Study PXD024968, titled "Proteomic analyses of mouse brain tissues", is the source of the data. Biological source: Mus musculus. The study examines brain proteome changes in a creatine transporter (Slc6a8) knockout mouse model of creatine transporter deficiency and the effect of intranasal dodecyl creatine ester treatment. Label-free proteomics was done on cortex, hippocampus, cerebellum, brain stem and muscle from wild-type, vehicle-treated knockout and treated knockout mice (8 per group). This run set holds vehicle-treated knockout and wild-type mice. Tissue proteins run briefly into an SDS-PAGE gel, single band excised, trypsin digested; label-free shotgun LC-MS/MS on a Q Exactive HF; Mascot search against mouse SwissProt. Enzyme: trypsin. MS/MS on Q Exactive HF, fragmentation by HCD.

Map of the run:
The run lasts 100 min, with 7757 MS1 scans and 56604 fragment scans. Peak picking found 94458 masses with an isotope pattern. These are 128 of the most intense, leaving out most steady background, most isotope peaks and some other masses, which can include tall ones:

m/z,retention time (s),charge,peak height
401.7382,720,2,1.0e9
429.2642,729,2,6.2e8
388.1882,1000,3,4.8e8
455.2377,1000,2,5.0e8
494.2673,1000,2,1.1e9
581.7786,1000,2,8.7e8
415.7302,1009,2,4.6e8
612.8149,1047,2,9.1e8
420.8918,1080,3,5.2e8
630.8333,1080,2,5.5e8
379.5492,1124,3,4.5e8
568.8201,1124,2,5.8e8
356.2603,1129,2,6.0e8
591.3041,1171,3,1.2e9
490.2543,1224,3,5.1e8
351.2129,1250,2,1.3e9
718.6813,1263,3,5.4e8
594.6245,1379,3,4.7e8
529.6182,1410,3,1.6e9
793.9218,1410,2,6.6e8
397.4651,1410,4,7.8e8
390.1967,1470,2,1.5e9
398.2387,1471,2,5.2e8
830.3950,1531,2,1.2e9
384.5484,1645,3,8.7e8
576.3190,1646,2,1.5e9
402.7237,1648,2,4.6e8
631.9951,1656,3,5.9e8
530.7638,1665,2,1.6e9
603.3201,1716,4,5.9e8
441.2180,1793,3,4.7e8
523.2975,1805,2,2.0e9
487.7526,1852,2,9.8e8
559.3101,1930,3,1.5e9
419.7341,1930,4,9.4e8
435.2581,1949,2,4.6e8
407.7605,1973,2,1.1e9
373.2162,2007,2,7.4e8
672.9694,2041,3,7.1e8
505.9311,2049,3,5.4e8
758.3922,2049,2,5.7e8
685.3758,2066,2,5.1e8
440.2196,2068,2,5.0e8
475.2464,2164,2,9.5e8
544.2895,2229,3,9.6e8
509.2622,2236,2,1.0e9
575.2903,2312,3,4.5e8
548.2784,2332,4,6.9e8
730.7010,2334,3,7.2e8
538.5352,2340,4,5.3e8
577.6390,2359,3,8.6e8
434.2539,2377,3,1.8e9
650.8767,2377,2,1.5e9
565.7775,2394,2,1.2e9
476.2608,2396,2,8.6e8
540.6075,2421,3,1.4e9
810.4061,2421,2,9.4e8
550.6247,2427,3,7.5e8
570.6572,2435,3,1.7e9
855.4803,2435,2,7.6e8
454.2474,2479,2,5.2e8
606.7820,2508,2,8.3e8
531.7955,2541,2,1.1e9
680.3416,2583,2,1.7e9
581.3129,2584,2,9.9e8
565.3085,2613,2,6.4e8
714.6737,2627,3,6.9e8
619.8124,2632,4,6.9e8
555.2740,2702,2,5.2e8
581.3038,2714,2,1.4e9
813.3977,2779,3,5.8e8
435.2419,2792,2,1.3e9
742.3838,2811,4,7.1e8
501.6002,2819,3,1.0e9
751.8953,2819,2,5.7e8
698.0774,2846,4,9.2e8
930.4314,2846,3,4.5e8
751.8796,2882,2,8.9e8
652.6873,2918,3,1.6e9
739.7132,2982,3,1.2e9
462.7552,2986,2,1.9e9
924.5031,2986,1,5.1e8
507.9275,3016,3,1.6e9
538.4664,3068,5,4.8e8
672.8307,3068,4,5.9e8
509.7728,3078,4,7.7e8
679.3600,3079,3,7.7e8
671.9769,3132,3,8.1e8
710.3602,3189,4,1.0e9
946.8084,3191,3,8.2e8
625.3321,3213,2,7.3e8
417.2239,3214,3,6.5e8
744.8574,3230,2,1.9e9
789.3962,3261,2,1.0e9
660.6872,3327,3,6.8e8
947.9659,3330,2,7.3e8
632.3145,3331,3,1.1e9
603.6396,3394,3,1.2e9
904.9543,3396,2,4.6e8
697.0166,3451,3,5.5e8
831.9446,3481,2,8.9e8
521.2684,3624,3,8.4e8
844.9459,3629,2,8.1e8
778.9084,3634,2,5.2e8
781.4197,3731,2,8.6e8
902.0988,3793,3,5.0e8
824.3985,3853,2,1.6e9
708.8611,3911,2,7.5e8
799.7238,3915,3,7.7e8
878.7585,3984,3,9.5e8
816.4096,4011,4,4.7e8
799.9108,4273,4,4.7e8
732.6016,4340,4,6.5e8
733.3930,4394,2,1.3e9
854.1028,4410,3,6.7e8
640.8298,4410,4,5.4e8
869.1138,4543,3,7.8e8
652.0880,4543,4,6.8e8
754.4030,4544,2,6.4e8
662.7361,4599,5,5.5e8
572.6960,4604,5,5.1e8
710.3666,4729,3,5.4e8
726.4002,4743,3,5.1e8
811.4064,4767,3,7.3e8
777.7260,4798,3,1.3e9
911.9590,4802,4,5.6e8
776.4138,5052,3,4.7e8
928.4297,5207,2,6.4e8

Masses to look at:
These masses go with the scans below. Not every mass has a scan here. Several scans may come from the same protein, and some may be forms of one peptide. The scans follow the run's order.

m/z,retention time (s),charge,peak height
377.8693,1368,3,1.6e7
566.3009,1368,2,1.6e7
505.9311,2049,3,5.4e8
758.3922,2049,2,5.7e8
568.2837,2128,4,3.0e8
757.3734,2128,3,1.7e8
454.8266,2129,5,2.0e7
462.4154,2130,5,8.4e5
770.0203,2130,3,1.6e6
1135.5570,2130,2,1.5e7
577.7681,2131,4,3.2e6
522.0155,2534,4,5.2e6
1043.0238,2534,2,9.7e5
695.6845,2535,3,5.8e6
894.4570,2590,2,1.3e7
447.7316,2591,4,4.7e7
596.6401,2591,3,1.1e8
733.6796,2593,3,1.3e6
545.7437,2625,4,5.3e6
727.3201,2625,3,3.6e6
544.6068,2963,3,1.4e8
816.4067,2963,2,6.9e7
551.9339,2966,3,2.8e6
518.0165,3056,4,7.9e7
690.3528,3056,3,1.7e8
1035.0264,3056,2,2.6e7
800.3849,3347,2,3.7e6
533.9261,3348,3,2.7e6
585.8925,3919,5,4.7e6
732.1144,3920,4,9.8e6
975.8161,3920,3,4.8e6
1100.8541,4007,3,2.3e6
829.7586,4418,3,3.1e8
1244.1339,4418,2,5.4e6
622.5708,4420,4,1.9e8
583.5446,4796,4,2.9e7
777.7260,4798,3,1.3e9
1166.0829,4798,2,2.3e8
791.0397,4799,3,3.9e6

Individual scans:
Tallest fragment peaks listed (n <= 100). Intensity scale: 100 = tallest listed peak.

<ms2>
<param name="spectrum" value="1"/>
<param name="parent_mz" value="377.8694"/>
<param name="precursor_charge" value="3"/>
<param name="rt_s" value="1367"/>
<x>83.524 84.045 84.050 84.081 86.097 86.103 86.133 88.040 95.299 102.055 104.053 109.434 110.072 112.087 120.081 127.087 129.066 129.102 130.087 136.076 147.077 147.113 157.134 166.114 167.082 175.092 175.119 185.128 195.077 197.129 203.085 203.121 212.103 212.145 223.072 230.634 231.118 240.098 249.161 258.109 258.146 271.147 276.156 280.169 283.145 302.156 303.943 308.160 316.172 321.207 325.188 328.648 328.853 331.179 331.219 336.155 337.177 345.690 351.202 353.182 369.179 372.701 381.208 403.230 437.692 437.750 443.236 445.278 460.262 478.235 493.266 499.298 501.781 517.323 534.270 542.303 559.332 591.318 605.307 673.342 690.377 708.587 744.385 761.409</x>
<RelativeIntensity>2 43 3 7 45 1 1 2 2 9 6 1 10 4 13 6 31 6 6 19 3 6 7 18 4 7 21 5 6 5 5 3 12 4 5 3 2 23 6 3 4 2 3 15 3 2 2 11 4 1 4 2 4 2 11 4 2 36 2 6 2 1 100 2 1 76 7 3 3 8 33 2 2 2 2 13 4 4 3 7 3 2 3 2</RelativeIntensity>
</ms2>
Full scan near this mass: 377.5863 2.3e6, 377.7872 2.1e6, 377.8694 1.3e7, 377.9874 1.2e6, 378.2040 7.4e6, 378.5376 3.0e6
Likeliest peptide: EQLAMVERR - almost certain, 99%
Matched peaks: 381.208 y6^2, 437.750 y7^2, 86.097 imm. L/I, 84.045 imm. E-18, 345.690 y5^2, 493.266 y8-17^2, 240.098 b2-18, 175.119 y1, 166.114 y2^2, 280.169 y4^2, 542.303 y4-17, 331.219 y2, 102.055 a1, 443.236 y3-17, 175.092 int(AM-28), 673.342 y5-17, 157.134 int(LA-28), 104.053 imm. M, 353.182 b3-18, 185.128 int(LA), 203.085 int(AM), 559.332 y4, 112.087 imm. R-17, 460.262 y3, 203.121 int(MV-28), 258.109 b2, 744.385 y6-17, 230.634 y3^2, 690.377 y5, 501.781 y8^2, 337.177 y5-17^2, 231.118 int(MV), 302.156 int(AMV), 761.409 y6

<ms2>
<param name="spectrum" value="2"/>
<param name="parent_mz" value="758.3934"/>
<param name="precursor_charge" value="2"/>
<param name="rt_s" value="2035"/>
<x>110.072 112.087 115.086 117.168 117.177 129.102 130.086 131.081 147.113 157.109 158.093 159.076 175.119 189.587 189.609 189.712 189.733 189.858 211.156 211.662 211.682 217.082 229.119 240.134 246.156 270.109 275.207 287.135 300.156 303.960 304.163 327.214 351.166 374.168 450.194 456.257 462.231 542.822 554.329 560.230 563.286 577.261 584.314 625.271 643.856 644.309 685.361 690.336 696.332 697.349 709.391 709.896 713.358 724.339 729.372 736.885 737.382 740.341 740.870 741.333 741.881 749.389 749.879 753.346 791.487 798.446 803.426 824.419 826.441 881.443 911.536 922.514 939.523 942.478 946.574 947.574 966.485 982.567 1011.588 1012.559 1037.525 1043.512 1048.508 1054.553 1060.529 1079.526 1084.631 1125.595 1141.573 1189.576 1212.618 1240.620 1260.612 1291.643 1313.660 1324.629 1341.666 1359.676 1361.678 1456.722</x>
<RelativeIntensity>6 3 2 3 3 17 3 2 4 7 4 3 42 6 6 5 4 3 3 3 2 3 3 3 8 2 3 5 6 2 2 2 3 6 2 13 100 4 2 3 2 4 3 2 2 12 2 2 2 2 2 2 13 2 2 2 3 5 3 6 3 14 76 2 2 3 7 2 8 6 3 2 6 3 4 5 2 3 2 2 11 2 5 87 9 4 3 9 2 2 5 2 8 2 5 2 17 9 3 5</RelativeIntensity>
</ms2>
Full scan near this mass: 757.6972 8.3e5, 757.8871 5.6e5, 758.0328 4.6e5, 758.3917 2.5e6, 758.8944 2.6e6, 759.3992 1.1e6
Likeliest peptide: RVAEQELLDASER - almost certain, 99%
Matched peaks: 462.231 y4, 1054.553 b9, 749.879 prec-17^2, 175.119 y1, 1341.666 b12, 749.389 prec-18^2, 456.257 b4, 713.358 b6, 1037.525 b9-17, 1359.676 y12, 1060.529 y9, 1125.595 b10, 1260.612 y11, 826.441 b7, 803.426 y7, 157.109 y1-18, 939.523 b8, 374.168 y3-17, 300.156 int(VAE), 287.135 y2-17, 1212.618 b11, 577.261 y5, 158.093 y1-17, 798.446 a7, 584.314 b5, 560.230 y5-17, 159.076 int(AS), 911.536 a8, 112.087 imm. R-17, 229.119 int(LD), 217.082 int(SE), 1324.629 b12-17, 1189.576 y10, 690.336 y6, 685.361 a6, 327.214 b3, 131.081 int(AS-28), 304.163 y2, 696.332 b6-17

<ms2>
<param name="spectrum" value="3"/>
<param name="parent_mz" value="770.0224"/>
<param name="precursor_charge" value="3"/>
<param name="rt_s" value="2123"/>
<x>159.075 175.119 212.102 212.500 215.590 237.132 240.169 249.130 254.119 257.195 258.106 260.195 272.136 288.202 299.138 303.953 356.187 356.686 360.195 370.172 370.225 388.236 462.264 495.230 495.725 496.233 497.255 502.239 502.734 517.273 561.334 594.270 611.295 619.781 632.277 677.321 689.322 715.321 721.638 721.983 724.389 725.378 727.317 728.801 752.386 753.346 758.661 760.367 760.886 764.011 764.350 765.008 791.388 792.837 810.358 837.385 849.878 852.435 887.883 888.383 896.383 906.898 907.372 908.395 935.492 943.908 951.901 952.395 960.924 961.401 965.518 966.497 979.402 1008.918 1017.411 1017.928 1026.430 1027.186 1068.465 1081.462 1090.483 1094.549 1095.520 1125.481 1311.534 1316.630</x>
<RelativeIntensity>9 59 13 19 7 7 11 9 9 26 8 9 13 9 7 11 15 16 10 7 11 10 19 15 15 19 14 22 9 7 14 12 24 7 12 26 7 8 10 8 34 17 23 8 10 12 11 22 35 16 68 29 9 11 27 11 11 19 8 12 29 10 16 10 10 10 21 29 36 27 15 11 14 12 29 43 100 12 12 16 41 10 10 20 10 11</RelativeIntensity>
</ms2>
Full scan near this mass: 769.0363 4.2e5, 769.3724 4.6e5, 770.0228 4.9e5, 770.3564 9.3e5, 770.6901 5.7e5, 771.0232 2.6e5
Likeliest peptide: KKMEGDLNEMEIQLNHANR with a calcium ion in place of two protons (+37.947 Da) (unlocalised) - highly likely, 90%
Matched peaks: 1026.430 y17^2, 175.119 y1, 1090.483 y18^2, 952.395 y16-17^2, 896.383 y15^2, 1017.411 y17-18^2, 810.358 y13^2, 257.195 b2, 611.295 y5, 727.317 y18^3, 951.901 y16-18^2, 852.435 y7, 1081.462 y18-18^2, 764.011 prec-18^3, 356.187 int(QLN), 965.518 y8, 497.255 y4, 272.136 y2-17, 594.270 y5-17, 632.277 y10^2, 240.169 b2-17, 792.837 b13^2, 370.225 b3-18, 388.236 b3, 360.195 y3, 249.130 y4^2, 728.801 b12^2, 517.273 b4, 689.322 b6

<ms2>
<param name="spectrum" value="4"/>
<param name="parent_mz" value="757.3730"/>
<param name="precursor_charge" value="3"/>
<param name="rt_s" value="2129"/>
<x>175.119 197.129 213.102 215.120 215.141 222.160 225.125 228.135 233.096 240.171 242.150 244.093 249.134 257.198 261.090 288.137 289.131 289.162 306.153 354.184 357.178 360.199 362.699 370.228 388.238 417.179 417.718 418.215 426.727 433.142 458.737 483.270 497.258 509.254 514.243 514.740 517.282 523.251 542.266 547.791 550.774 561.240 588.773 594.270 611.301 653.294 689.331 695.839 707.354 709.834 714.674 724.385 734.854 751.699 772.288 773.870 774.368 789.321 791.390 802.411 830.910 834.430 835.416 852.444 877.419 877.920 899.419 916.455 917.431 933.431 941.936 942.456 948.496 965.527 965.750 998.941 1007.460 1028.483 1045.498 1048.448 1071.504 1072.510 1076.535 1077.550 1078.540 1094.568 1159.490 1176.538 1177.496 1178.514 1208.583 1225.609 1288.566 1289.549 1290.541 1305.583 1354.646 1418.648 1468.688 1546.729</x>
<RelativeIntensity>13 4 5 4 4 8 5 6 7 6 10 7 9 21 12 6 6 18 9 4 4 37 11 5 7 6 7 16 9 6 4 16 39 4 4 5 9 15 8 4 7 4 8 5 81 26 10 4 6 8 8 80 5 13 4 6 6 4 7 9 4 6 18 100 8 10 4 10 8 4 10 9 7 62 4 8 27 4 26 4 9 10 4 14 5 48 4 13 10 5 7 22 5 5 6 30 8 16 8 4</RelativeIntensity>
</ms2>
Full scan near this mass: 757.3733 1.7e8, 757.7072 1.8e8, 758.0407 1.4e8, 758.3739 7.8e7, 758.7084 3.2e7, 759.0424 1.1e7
Compared with scan 3, the neutral mass is about 37.95 Da lighter. Recurring here: that scan's b6, y1, y3, y4, y4^2, y5, y7 and y8. Shifted by that mass, divided by the ion's charge: scan 3's b12^2 to 709.834, b13^2 to 773.870, y13^2 to 791.390, y15^2 to 877.419, y17^2 to 1007.460.
Likeliest peptide: KKMEGDLNEMEIQLNHANR - almost certain, 99%
Matched peaks: 852.444 y7, 611.301 y5, 724.385 y6, 965.527 y8, 1094.568 y9, 497.258 y4, 360.199 y3, 1305.583 b11, 1007.460 y17^2, 1045.498 b9, 653.294 b11^2, 1225.609 y10, 257.198 b2, 835.416 y7-17, 289.162 y2, 483.270 y8^2, 418.215 y7-17^2, 523.251 b9^2, 1077.550 y9-17, 1176.538 b10, 175.119 y1, 751.699 prec-17^3, 261.090 int(ME), 362.699 y6^2, 916.455 b8, 941.936 y16^2, 689.331 b6, 242.150 int(IQ), 877.920 y15^2 isotope, 306.153 y5^2, 517.282 b4, 802.411 b7, 1071.504 y18^2, 249.134 y4^2, 426.727 y7^2, 588.773 b10^2, 714.674 y18^3, 709.834 b12^2, 998.941 y17-17^2, 1468.688 y12, 877.419 y15^2, 1354.646 y11, 948.496 y8-17, 791.390 y13^2, 388.238 b3, 233.096 int(ME-28), 1208.583 y10-17, 244.093 int(NE), 774.368 b13^2 isotope, 773.870 b13^2, 228.135 int(LN), 707.354 y6-17, 433.142 int(MEGD), 240.171 b2-17, 370.228 b3-18, 594.270 y5-17, 1288.566 b11-17, 734.854 y12^2, 514.740 b9-17^2, 1546.729 b13, 547.791 y9^2, 933.431 y16-17^2, 1028.483 b9-17, 458.737 b8^2, 354.184 y6-17^2, 357.178 int(LNE), 899.419 b8-17, 514.243 b9-18^2

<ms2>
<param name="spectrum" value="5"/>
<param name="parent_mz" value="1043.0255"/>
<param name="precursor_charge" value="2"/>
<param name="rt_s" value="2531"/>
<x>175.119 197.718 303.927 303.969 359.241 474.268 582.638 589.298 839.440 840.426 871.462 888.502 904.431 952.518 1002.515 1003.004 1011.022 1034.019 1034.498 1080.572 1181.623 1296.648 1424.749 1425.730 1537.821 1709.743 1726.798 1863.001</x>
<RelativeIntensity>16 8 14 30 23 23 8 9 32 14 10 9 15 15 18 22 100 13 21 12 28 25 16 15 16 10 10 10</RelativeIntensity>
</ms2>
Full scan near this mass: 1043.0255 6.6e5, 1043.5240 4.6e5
Likeliest peptide: NTQGM(ox)LKDTQLHLDDALR - almost certain, 99%
Matched peaks: 1011.022 prec-64^2, 839.440 y7, 1181.623 y10, 1296.648 y11, 359.241 y3, 474.268 y4, 1034.498 prec-17^2, 1424.749 y12, 1537.821 y13, 175.119 y1, 952.518 y8, 904.431 b8, 840.426 b8-64, 1034.019 prec-18^2, 1080.572 y9, 1726.798 b15, 871.462 y15^2, 589.298 y5

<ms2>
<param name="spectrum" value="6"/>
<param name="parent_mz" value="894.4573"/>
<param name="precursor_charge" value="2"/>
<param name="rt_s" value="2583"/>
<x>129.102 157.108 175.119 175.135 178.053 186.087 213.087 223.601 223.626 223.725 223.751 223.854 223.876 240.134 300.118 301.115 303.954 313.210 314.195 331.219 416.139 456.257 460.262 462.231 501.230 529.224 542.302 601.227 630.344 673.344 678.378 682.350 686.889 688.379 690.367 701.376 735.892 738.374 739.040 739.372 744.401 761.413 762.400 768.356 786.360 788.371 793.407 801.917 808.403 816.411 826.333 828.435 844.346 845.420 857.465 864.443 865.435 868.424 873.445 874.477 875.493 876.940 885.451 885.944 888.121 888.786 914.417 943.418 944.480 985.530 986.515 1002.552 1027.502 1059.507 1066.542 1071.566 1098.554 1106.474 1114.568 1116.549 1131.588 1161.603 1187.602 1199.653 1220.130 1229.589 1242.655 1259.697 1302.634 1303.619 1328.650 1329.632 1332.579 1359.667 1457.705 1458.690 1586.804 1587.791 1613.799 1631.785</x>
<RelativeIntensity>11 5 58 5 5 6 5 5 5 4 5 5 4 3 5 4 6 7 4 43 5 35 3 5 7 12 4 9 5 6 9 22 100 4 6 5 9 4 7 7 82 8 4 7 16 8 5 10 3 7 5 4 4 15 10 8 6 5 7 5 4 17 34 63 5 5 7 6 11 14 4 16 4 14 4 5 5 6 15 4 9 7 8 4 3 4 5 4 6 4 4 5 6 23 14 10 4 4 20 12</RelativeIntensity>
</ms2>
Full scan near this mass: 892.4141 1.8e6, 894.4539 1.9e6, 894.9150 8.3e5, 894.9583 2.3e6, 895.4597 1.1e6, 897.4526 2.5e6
Relative to scan 1, this peptide measures about 656.31 Da heavier. The peaks in common include that scan's y1, y2, y3, y5 and y6. Moved by the same mass: that scan's b2 to 914.417 (b8 here).
Likeliest peptide: GQDDLKEQLAMVERR - almost certain, 99%
Matched peaks: 686.889 y11^2, 744.401 y12^2, 885.944 prec-17^2, 175.119 y1, 331.219 y2, 885.451 prec-18^2, 1613.799 b14, 1002.552 y8, 786.360 b7, 1114.568 y9-17, 1457.705 b13, 985.530 y8-17, 529.224 b5, 801.917 y13^2, 857.465 y7-17, 735.892 y12-17^2, 1131.588 y9, 678.378 y11-17^2, 761.413 y6, 313.210 y2-18, 501.230 a5, 768.356 b7-18, 914.417 b8, 673.344 y5-17, 186.087 b2, 690.367 y5, 157.108 y1-18, 1242.655 y10-17, 416.139 b4, 1098.554 b10, 630.344 y10^2, 793.407 y13-17^2, 314.195 y2-17, 301.115 b3, 1328.650 b12, 1229.589 b11, 1027.502 b9, 542.302 y4-17, 1259.697 y10, 460.262 y3

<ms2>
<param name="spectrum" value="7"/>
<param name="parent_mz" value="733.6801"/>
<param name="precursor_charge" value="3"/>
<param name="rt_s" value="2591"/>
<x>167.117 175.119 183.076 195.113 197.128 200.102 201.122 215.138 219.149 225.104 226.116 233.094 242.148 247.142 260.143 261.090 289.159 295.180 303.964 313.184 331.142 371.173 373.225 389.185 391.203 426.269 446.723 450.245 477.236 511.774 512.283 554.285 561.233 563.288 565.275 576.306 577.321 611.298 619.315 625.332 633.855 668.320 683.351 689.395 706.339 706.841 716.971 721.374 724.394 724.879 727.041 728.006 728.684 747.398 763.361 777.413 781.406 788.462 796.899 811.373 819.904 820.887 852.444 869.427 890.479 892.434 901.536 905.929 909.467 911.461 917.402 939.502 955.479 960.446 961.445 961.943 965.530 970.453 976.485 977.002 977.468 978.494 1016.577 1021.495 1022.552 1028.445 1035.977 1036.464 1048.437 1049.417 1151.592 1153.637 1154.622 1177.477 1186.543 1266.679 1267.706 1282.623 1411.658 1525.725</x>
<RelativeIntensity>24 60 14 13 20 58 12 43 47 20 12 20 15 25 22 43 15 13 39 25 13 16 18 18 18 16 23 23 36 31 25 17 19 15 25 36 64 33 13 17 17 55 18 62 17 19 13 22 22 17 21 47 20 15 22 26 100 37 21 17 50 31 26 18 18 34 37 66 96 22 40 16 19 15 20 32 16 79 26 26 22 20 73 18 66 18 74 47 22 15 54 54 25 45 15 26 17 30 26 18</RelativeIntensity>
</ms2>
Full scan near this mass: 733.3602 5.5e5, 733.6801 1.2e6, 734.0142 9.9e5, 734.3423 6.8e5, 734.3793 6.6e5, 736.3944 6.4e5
Relative to scan 4, the neutral mass is about 71.08 Da lighter. Shared peaks include scan 4's y1 and y2. Shifted by that mass, divided by the ion's charge: scan 4's y18^2 to 1035.977 (y17^2 here).
Likeliest peptide: KMEGDLNEMEIQLNH(cam)ANR - more likely than not, 75%
Matched peaks: 781.406 y6, 909.467 y7, 970.453 y16^2, 1035.977 y17^2, 905.929 y15^2, 1022.552 y8, 175.119 y1, 668.320 y5, 1151.592 y9, 819.904 y13^2, 728.006 prec-17^3, 1177.477 b10, 261.090 int(ME), 917.402 b8, 576.306 y9^2, 892.434 y7-17, 961.943 y16-17^2, 511.774 y8^2, 1282.623 y10, 1411.658 y11, 446.723 y7-17^2, 763.361 y12^2, 1048.437 b9, 260.143 b2, 961.445 y16-18^2, 233.094 int(ME-28), 706.841 y11^2 isotope, 561.233 b5, 389.185 b3, 391.203 y6^2, 1525.725 y12, 554.285 y4, 706.339 y11^2, 371.173 b3-18, 289.159 y2, 242.148 int(IQ)

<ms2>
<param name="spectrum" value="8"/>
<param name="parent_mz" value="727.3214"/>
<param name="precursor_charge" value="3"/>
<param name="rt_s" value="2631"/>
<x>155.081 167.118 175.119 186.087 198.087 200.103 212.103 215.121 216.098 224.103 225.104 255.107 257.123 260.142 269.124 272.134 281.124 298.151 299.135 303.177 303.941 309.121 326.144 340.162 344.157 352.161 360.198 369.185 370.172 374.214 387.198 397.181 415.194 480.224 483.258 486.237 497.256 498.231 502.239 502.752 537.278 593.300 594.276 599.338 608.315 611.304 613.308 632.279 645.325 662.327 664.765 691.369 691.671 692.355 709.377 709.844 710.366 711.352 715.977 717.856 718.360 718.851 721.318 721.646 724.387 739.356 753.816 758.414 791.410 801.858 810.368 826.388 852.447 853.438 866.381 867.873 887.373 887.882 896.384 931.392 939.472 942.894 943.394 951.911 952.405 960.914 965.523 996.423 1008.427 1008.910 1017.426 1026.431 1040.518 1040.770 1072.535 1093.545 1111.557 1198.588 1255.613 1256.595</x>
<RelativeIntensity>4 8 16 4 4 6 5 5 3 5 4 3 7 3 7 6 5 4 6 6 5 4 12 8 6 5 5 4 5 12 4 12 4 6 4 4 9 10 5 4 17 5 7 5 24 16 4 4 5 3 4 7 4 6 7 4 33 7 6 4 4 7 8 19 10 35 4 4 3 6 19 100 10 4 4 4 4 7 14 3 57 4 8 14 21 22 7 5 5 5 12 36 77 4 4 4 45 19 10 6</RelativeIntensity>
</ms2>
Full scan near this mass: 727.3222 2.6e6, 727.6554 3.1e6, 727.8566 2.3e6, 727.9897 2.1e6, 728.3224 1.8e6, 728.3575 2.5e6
Relative to scan 3, the neutral mass is about 128.10 Da lighter. Shared peaks include scan 3's y4, y5, y7, y8, y10^2, y13^2, y15^2 and y17^2. Moved by the same mass, divided by the ion's charge: that scan's b12^2 to 664.765 (b11^2 here).
Likeliest peptide: KMEGDLNEMEIQLNHANR, carrying a calcium ion in place of two protons (+37.947 Da) at an undetermined site - highly likely, 90%
Matched peaks: 1026.431 y17^2, 960.914 y16^2, 952.405 y16-17^2, 721.646 prec-17^3, 810.368 y13^2, 175.119 y1, 611.304 y5, 951.911 y16-18^2, 896.384 y15^2, 1017.426 y17-18^2, 724.387 y6, 852.447 y7, 497.256 y4, 721.318 prec-18^3, 965.523 y8, 887.882 y15-17^2, 594.276 y5-17, 801.858 y13-17^2, 272.134 y2-17, 480.224 y4-17, 360.198 y3, 281.124 b5^2, 632.279 y10^2, 887.373 y15-18^2, 753.816 y12^2, 664.765 b11^2, 867.873 y14^2, 260.142 b2

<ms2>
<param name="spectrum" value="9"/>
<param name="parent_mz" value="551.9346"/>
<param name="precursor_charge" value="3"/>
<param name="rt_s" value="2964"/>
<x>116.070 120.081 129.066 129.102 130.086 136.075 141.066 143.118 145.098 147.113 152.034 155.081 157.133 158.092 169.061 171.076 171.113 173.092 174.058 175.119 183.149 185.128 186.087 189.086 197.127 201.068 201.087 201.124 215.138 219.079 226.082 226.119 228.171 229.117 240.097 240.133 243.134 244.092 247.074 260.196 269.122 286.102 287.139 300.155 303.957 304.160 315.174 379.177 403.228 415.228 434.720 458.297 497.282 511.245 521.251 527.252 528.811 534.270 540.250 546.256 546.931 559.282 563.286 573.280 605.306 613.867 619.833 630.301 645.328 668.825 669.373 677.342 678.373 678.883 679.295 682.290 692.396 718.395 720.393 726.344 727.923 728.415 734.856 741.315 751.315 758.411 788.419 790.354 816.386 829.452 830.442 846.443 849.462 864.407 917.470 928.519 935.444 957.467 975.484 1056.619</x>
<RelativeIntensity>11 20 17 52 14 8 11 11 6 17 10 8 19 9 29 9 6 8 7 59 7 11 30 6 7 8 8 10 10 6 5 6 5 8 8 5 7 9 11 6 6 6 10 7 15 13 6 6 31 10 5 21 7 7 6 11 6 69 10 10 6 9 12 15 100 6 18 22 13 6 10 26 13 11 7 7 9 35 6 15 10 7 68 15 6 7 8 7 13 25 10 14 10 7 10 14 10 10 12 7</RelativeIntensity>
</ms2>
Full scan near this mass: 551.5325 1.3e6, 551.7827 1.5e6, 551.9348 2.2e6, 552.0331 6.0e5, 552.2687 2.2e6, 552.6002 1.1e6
Likeliest peptide: no peptide assigned

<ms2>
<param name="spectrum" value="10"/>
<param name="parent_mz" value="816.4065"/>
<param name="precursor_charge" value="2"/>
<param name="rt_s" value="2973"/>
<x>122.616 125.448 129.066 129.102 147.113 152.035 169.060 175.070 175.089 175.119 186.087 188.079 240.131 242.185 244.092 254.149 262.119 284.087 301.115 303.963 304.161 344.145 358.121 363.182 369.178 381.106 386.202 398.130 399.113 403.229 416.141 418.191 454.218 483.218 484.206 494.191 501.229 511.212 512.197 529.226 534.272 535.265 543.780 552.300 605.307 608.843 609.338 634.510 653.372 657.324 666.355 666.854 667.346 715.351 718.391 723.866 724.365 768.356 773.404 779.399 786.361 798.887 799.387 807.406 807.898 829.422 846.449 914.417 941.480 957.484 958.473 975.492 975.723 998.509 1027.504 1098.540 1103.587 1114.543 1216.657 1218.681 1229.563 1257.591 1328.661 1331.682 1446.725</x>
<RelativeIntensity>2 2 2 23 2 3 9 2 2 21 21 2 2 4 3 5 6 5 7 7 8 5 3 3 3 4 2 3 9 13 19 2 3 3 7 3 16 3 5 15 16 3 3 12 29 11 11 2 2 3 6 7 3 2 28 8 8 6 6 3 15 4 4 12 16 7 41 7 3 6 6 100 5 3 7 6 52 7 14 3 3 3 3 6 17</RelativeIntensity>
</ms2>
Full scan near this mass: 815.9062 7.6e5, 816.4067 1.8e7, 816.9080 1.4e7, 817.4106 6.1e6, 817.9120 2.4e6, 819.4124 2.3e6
Relative to scan 6, this peptide measures about 156.10 Da lighter. Shared peaks include scan 6's b4, b5, b7, b8, b9, b10, b12 and y1. Shifted by that mass: scan 6's y3 to 304.161 (y2 here), y5 to 534.272 (y4 here), y6 to 605.307 (y5 here), y8 to 846.449 (y7 here), y9 to 975.492 (y8 here).
Likeliest peptide: GQDDLKEQLAMVER - almost certain, 99%
Matched peaks: 975.492 y8, 1103.587 y9, 846.449 y7, 605.307 y5, 718.391 y6, 186.087 b2, 175.119 y1, 416.141 b4, 1446.725 y12, 807.898 prec-17^2, 534.272 y4, 501.229 a5, 529.226 b5, 786.361 b7, 403.229 y3, 552.300 y9^2, 807.406 prec-18^2, 608.843 y10^2, 169.060 b2-17, 399.113 b4-17, 724.365 y12^2 isotope, 304.161 y2, 723.866 y12^2, 301.115 b3, 666.854 y11^2 isotope, 914.417 b8, 1027.504 b9, 829.422 y7-17, 768.356 b7-18, 958.473 y8-17, 1098.540 b10, 666.355 y11^2, 957.484 y8-18, 284.087 b3-17, 344.145 int(DDL), 512.197 b5-17, 242.185 int(LK), 244.092 int(QD), 511.212 b5-18, 543.780 y9-17^2, 1328.661 b12, 657.324 b6, 398.130 b4-18, 715.351 y12-17^2, 386.202 y3-17

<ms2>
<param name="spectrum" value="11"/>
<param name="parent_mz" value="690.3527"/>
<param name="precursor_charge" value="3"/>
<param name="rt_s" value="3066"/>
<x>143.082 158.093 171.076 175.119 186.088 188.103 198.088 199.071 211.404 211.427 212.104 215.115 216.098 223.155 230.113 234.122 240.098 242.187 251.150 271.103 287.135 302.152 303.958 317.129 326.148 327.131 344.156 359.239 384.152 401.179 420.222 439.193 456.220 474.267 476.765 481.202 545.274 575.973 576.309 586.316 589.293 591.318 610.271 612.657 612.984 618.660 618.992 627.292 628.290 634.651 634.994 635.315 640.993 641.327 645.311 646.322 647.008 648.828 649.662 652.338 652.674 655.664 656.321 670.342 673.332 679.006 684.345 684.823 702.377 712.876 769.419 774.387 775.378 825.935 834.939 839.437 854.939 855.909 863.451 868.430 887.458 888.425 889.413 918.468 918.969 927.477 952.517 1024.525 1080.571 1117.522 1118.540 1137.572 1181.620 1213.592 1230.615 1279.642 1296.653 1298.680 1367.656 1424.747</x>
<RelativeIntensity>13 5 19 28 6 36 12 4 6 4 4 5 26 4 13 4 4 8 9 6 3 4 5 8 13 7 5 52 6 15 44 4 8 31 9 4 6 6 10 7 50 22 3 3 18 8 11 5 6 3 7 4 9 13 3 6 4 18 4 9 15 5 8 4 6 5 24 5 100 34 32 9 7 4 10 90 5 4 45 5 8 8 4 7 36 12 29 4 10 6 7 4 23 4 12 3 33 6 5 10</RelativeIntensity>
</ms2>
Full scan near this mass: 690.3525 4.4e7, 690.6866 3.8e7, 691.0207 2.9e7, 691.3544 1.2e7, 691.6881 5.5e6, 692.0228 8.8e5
Relative to scan 5, the neutral mass is about 16.00 Da lighter. Shared peaks include scan 5's y4, y5, y7, y8, y9, y10, y11 and y12. Shifted by that mass, divided by the ion's charge: that scan's b8 to 888.425, y15^2 to 863.451.
Likeliest peptide: NTQGMLKDTQLHLDDALR - almost certain, 99%
Matched peaks: 702.377 y6, 839.437 y7, 359.239 y3, 589.293 y5, 863.451 y15^2, 420.222 y7^2, 188.103 a2, 918.969 y16-17^2, 712.876 y12^2, 1296.653 y11, 769.419 y13^2, 474.267 y4, 952.517 y8, 175.119 y1, 216.098 b2, 684.345 b12^2, 1181.620 y10, 591.318 y10^2, 648.828 y11^2, 401.179 b4, 652.674 y17^3 isotope, 326.148 b3-18, 230.113 int(TQ), 1230.615 b11, 198.088 b2-18, 927.477 y16^2, 1080.571 y9, 576.309 y15^3 isotope, 1424.747 y12, 834.939 y14^2, 652.338 y17^3, 476.765 y8^2, 251.150 int(LH), 242.187 int(LK), 317.129 int(QGM), 888.425 b8, 327.131 b3-17, 918.468 y16-18^2, 1117.522 b10, 186.088 int(QG), 575.973 y15^3, 384.152 b4-17, 854.939 y15-17^2, 344.156 b3, 158.093 y1-17, 627.292 b6-18, 1213.592 b11-17, 302.152 int(GML), 825.935 y14-18^2, 212.104 int(TQ-18), 199.071 b2-17, 855.909 b15^2, 223.155 int(LH-28), 481.202 int(HLDD), 287.135 int(TQG)

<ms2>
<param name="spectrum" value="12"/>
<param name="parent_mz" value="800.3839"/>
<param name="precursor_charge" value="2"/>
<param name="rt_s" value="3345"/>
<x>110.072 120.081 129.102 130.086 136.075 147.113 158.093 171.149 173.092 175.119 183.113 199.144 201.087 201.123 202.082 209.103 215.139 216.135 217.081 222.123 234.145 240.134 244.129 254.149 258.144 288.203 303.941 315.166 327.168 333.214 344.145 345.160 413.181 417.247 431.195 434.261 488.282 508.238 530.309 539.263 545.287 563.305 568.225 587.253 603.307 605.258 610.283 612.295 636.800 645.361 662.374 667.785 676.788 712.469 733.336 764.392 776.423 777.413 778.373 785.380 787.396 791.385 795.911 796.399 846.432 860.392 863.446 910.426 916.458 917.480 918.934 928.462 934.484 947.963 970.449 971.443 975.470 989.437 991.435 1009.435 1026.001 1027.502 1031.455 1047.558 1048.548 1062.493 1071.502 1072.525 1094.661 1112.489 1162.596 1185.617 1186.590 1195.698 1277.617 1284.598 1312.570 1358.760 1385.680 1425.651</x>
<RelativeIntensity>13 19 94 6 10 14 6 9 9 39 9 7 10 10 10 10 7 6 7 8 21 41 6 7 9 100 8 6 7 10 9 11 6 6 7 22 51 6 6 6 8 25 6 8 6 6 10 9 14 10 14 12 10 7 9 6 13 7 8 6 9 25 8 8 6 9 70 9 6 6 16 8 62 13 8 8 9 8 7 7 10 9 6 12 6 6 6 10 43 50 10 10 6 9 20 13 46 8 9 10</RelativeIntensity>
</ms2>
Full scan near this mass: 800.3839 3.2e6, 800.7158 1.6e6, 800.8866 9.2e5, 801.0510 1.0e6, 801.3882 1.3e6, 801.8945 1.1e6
Likeliest peptide: VVESMQSTLDAEIR, carrying a sodium ion in place of a proton (+21.982 Da) at an undetermined site - highly likely, 90%
Matched peaks: 288.203 y2, 488.282 y4, 1112.489 b10, 1312.570 b12, 175.119 y1, 791.385 prec-18^2, 636.800 y11^2, 1425.651 b13, 171.149 a2, 199.144 b2, 417.247 y3, 158.093 y1-17

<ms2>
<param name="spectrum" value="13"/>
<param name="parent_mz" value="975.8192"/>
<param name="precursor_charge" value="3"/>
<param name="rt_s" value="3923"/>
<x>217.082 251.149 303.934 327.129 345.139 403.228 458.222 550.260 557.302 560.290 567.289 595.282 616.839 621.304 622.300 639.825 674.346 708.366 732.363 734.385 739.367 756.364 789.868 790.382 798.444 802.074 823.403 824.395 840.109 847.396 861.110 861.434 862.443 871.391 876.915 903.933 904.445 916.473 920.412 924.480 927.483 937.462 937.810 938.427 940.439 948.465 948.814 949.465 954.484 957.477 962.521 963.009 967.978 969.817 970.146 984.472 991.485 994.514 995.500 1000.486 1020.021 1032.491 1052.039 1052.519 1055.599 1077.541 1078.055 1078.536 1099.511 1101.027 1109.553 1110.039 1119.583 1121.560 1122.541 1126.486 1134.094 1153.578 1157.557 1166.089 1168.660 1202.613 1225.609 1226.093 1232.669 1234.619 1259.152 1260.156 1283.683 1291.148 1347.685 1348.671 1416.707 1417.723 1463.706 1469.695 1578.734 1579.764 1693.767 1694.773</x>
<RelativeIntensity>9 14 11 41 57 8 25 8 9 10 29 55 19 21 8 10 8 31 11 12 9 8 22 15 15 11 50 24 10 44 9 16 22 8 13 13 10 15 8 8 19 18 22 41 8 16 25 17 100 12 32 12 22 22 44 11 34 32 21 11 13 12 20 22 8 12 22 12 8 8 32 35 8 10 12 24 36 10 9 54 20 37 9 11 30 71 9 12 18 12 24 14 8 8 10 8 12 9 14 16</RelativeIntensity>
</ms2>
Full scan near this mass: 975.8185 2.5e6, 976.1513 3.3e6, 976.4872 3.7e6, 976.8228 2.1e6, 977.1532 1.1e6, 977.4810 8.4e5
Likeliest peptide: DTQLHLDDALRGQDDLKEQLAM(ox)VER - almost certain, 99%
Matched peaks: 954.484 prec-64^3, 1234.619 y21^2, 345.139 b3, 595.282 b5, 1166.089 y20^2, 823.403 b7, 970.146 prec-17^3, 847.396 b15^2, 327.129 b3-18, 938.427 b8, 1202.613 y21-64^2, 991.485 y8, 994.514 y17^2, 1109.553 y19^2, 708.366 b6, 1232.669 y10, 567.289 a5, 458.222 b4, 1347.685 y11, 824.395 y14^2, 969.817 prec-18^3, 862.443 y7, 967.978 b17^2, 789.868 b14^2, 621.304 y5, 1052.039 y18^2, 1168.660 y10-64, 927.483 y8-64, 616.839 y10^2, 1694.773 b15 isotope, 798.444 y7-64, 251.149 int(LH), 1693.767 b15, 1020.021 y18-64^2, 903.933 b16^2, 1578.734 b14, 1032.491 b18^2, 1077.541 y19-64^2, 734.385 y6, 1291.148 y22^2, 1122.541 b10, 1226.093 y21-17^2, 732.363 b13^2, 1463.706 b13, 560.290 y9^2, 639.825 b11^2, 1157.557 y20-17^2, 557.302 y5-64, 861.110 y22^3, 1259.152 y22-64^2, 217.082 b2, 1225.609 y21-18^2, 674.346 y11^2, 1101.027 y19-17^2, 1119.583 y9, 550.260 y4, 403.228 y3, 920.412 b8-18

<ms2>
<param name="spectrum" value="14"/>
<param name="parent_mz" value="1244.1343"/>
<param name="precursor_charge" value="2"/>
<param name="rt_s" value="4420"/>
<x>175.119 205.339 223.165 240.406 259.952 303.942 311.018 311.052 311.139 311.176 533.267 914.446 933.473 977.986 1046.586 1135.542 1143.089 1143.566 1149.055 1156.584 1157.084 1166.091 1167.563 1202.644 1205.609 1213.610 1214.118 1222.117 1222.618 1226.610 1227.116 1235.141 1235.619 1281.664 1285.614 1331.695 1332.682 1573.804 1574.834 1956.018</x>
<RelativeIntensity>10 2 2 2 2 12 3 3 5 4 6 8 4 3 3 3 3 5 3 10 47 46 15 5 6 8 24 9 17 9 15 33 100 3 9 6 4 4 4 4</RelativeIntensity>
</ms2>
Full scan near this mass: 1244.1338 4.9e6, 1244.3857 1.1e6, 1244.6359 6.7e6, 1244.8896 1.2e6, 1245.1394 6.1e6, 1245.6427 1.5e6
Likeliest peptide: RANLMQAEIEELRASLEQTER - highly likely, 90%
Matched peaks: 1235.619 prec-17^2, 1157.084 b20^2, 1166.091 y20^2, 1235.141 prec-18^2, 175.119 y1, 1156.584 b10, 1285.614 b11, 914.446 b8, 533.267 y4, 1331.695 y11, 1202.644 y10, 1573.804 y13, 933.473 y8, 977.986 b17^2

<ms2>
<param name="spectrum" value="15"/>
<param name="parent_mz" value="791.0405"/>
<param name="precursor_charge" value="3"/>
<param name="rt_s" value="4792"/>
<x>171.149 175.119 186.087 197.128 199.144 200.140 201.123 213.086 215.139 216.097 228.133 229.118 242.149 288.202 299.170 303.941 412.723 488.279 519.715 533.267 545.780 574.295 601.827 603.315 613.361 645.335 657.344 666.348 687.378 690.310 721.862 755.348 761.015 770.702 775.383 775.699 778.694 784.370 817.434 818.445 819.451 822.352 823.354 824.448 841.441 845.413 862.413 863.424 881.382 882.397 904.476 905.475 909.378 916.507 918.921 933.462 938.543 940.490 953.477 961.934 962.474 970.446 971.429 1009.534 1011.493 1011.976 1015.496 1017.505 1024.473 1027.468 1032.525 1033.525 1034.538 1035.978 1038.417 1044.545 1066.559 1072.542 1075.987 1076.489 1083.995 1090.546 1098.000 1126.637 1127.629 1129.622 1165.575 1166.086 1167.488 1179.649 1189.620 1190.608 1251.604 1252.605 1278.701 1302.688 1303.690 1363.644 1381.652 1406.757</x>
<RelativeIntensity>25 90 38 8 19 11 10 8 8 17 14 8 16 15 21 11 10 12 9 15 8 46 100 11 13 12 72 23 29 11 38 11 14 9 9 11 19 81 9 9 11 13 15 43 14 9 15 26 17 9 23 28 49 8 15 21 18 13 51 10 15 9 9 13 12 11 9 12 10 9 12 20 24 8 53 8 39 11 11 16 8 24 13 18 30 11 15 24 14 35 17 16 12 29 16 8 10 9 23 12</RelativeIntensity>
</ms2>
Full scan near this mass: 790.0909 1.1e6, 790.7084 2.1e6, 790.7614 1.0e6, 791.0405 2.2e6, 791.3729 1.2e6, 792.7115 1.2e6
Likeliest peptide: ANLM(ox)QAEIEELRASLEQTER and an aluminium ion in place of three protons (+23.958 Da), position not fixed by the fragments - about even, 40%
Matched peaks: 601.827 y10^2, 175.119 y1, 657.344 y11-18^2, 186.087 b2, 721.862 y12-18^2, 666.348 y11^2, 933.462 y8, 299.170 b3, 533.267 y4, 1072.542 y9-17, 755.348 b13^2

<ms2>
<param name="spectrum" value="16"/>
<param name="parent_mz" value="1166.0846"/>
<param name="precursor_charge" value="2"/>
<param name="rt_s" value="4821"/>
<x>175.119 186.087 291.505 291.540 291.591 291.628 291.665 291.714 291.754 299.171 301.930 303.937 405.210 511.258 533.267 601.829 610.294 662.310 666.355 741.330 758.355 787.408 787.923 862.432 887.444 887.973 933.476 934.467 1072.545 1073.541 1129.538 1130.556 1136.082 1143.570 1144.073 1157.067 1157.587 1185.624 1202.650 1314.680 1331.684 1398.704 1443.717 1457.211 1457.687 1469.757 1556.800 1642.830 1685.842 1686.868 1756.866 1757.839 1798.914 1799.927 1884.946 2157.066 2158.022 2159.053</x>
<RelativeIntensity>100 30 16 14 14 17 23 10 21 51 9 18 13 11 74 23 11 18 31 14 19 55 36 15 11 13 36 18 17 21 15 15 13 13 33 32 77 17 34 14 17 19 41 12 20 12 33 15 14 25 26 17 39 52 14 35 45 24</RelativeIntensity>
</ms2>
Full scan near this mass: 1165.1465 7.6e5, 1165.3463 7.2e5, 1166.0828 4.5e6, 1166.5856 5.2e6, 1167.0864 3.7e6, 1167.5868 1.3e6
Against scan 14, this peptide measures about 156.10 Da lighter. Recurring here: scan 14's y1, y4, y8, y10 and y11. Shifted by that mass: that scan's b8 to 758.355 (b7 here), b11 to 1129.538 (b10 here).
Likeliest peptide: ANLMQAEIEELRASLEQTER - almost certain, 99%
Matched peaks: 175.119 y1, 1157.587 prec-17^2, 533.267 y4, 787.408 y13^2, 1799.927 b16 isotope, 299.171 b3, 1443.717 y12-17, 1798.914 b16, 933.476 y8, 2157.066 b19, 1202.650 y10, 1556.800 b14, 1157.067 prec-18^2, 666.355 y11^2, 186.087 b2, 1756.866 y15-17, 601.829 y10^2, 1073.541 y18^2, 758.355 b7, 1398.704 b12, 662.310 y5, 1072.545 y9-17, 1331.684 y11, 1185.624 y10-17, 1130.556 y19^2, 862.432 y7, 1129.538 b10, 1884.946 y16-17, 1685.842 y14-17, 741.330 b7-17, 1314.680 y11-17, 405.210 y3, 1469.757 b13, 887.444 y15^2

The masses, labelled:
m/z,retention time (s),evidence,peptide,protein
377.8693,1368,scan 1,EQLAMVERR,Myh4 (or a close relative)
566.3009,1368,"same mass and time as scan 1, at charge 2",EQLAMVERR,Myh4 (or a close relative)
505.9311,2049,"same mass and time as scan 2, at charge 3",RVAEQELLDASER,Myh4
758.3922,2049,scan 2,RVAEQELLDASER,Myh4
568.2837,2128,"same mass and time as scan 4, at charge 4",KKMEGDLNEMEIQLNHANR,Myh4 (or a close relative)
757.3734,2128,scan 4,KKMEGDLNEMEIQLNHANR,Myh4 (or a close relative)
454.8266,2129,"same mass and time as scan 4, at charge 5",KKMEGDLNEMEIQLNHANR,Myh4 (or a close relative)
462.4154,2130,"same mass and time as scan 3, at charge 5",KKMEGDLNEMEIQLNHANR + a calcium ion in place of two protons (+37.947 Da) (site open),Myh4 (or a close relative)
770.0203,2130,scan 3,"KKMEGDLNEMEIQLNHANR plus a calcium ion in place of two protons (+37.947 Da), site not determined",Myh4 (or a close relative)
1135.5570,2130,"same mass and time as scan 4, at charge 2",KKMEGDLNEMEIQLNHANR,Myh4 (or a close relative)
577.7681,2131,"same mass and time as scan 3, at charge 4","KKMEGDLNEMEIQLNHANR plus a calcium ion in place of two protons (+37.947 Da), site not determined",Myh4 (or a close relative)
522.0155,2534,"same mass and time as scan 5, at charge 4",NTQGM(ox)LKDTQLHLDDALR,Myh4
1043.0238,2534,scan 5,NTQGM(ox)LKDTQLHLDDALR,Myh4
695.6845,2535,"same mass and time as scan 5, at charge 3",NTQGM(ox)LKDTQLHLDDALR,Myh4
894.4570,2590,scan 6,GQDDLKEQLAMVERR,Myh4
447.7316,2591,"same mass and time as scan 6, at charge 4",GQDDLKEQLAMVERR,Myh4
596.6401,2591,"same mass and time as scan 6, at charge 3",GQDDLKEQLAMVERR,Myh4
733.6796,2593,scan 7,KMEGDLNEMEIQLNH(cam)ANR (uncertain),"Myh4 (or a close relative), if the peptide is right"
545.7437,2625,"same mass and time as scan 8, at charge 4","KMEGDLNEMEIQLNHANR plus a calcium ion in place of two protons (+37.947 Da), site not determined",Myh4 (or a close relative)
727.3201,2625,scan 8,"KMEGDLNEMEIQLNHANR and a calcium ion in place of two protons (+37.947 Da), position not fixed by the fragments",Myh4 (or a close relative)
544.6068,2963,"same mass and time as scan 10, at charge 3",GQDDLKEQLAMVER,Myh4
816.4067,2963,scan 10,GQDDLKEQLAMVER,Myh4
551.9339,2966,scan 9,unlabelled,-
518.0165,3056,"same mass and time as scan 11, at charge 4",NTQGMLKDTQLHLDDALR,Myh4
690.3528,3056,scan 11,NTQGMLKDTQLHLDDALR,Myh4
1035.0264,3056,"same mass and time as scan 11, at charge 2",NTQGMLKDTQLHLDDALR,Myh4
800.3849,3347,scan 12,"VVESMQSTLDAEIR, carrying a sodium ion in place of a proton (+21.982 Da) at an undetermined site",Myh4 (or a close relative)
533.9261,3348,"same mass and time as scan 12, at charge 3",VVESMQSTLDAEIR with a sodium ion in place of a proton (+21.982 Da) (unlocalised),Myh4 (or a close relative)
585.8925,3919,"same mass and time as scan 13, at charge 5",DTQLHLDDALRGQDDLKEQLAM(ox)VER,Myh4
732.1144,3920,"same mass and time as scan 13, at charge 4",DTQLHLDDALRGQDDLKEQLAM(ox)VER,Myh4
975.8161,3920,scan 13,DTQLHLDDALRGQDDLKEQLAM(ox)VER,Myh4
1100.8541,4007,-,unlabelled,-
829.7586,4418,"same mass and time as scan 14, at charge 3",RANLMQAEIEELRASLEQTER,Myh4
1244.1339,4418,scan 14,RANLMQAEIEELRASLEQTER,Myh4
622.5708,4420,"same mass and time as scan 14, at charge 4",RANLMQAEIEELRASLEQTER,Myh4
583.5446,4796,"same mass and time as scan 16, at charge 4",ANLMQAEIEELRASLEQTER,Myh4
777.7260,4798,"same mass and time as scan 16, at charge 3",ANLMQAEIEELRASLEQTER,Myh4
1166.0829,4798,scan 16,ANLMQAEIEELRASLEQTER,Myh4
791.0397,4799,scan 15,"ANLM(ox)QAEIEELRASLEQTER and an aluminium ion in place of three protons (+23.958 Da), position not fixed by the fragments (only a guess)","Myh4, if the peptide is right"

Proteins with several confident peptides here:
- Scans 1, 2, 3, 4, 5, 6, 8, 10, 11, 12, 13, 14 and 16: 11 peptides of Myosin-4 (Myh4, Q5SX39). These scans cover residues 1597-1610, 1620-1638, 1649-1701 and 1704-1716 of its 1939 residues. 4 of the peptides could also come from a close relative. Scans 7 and 15 may belong here too.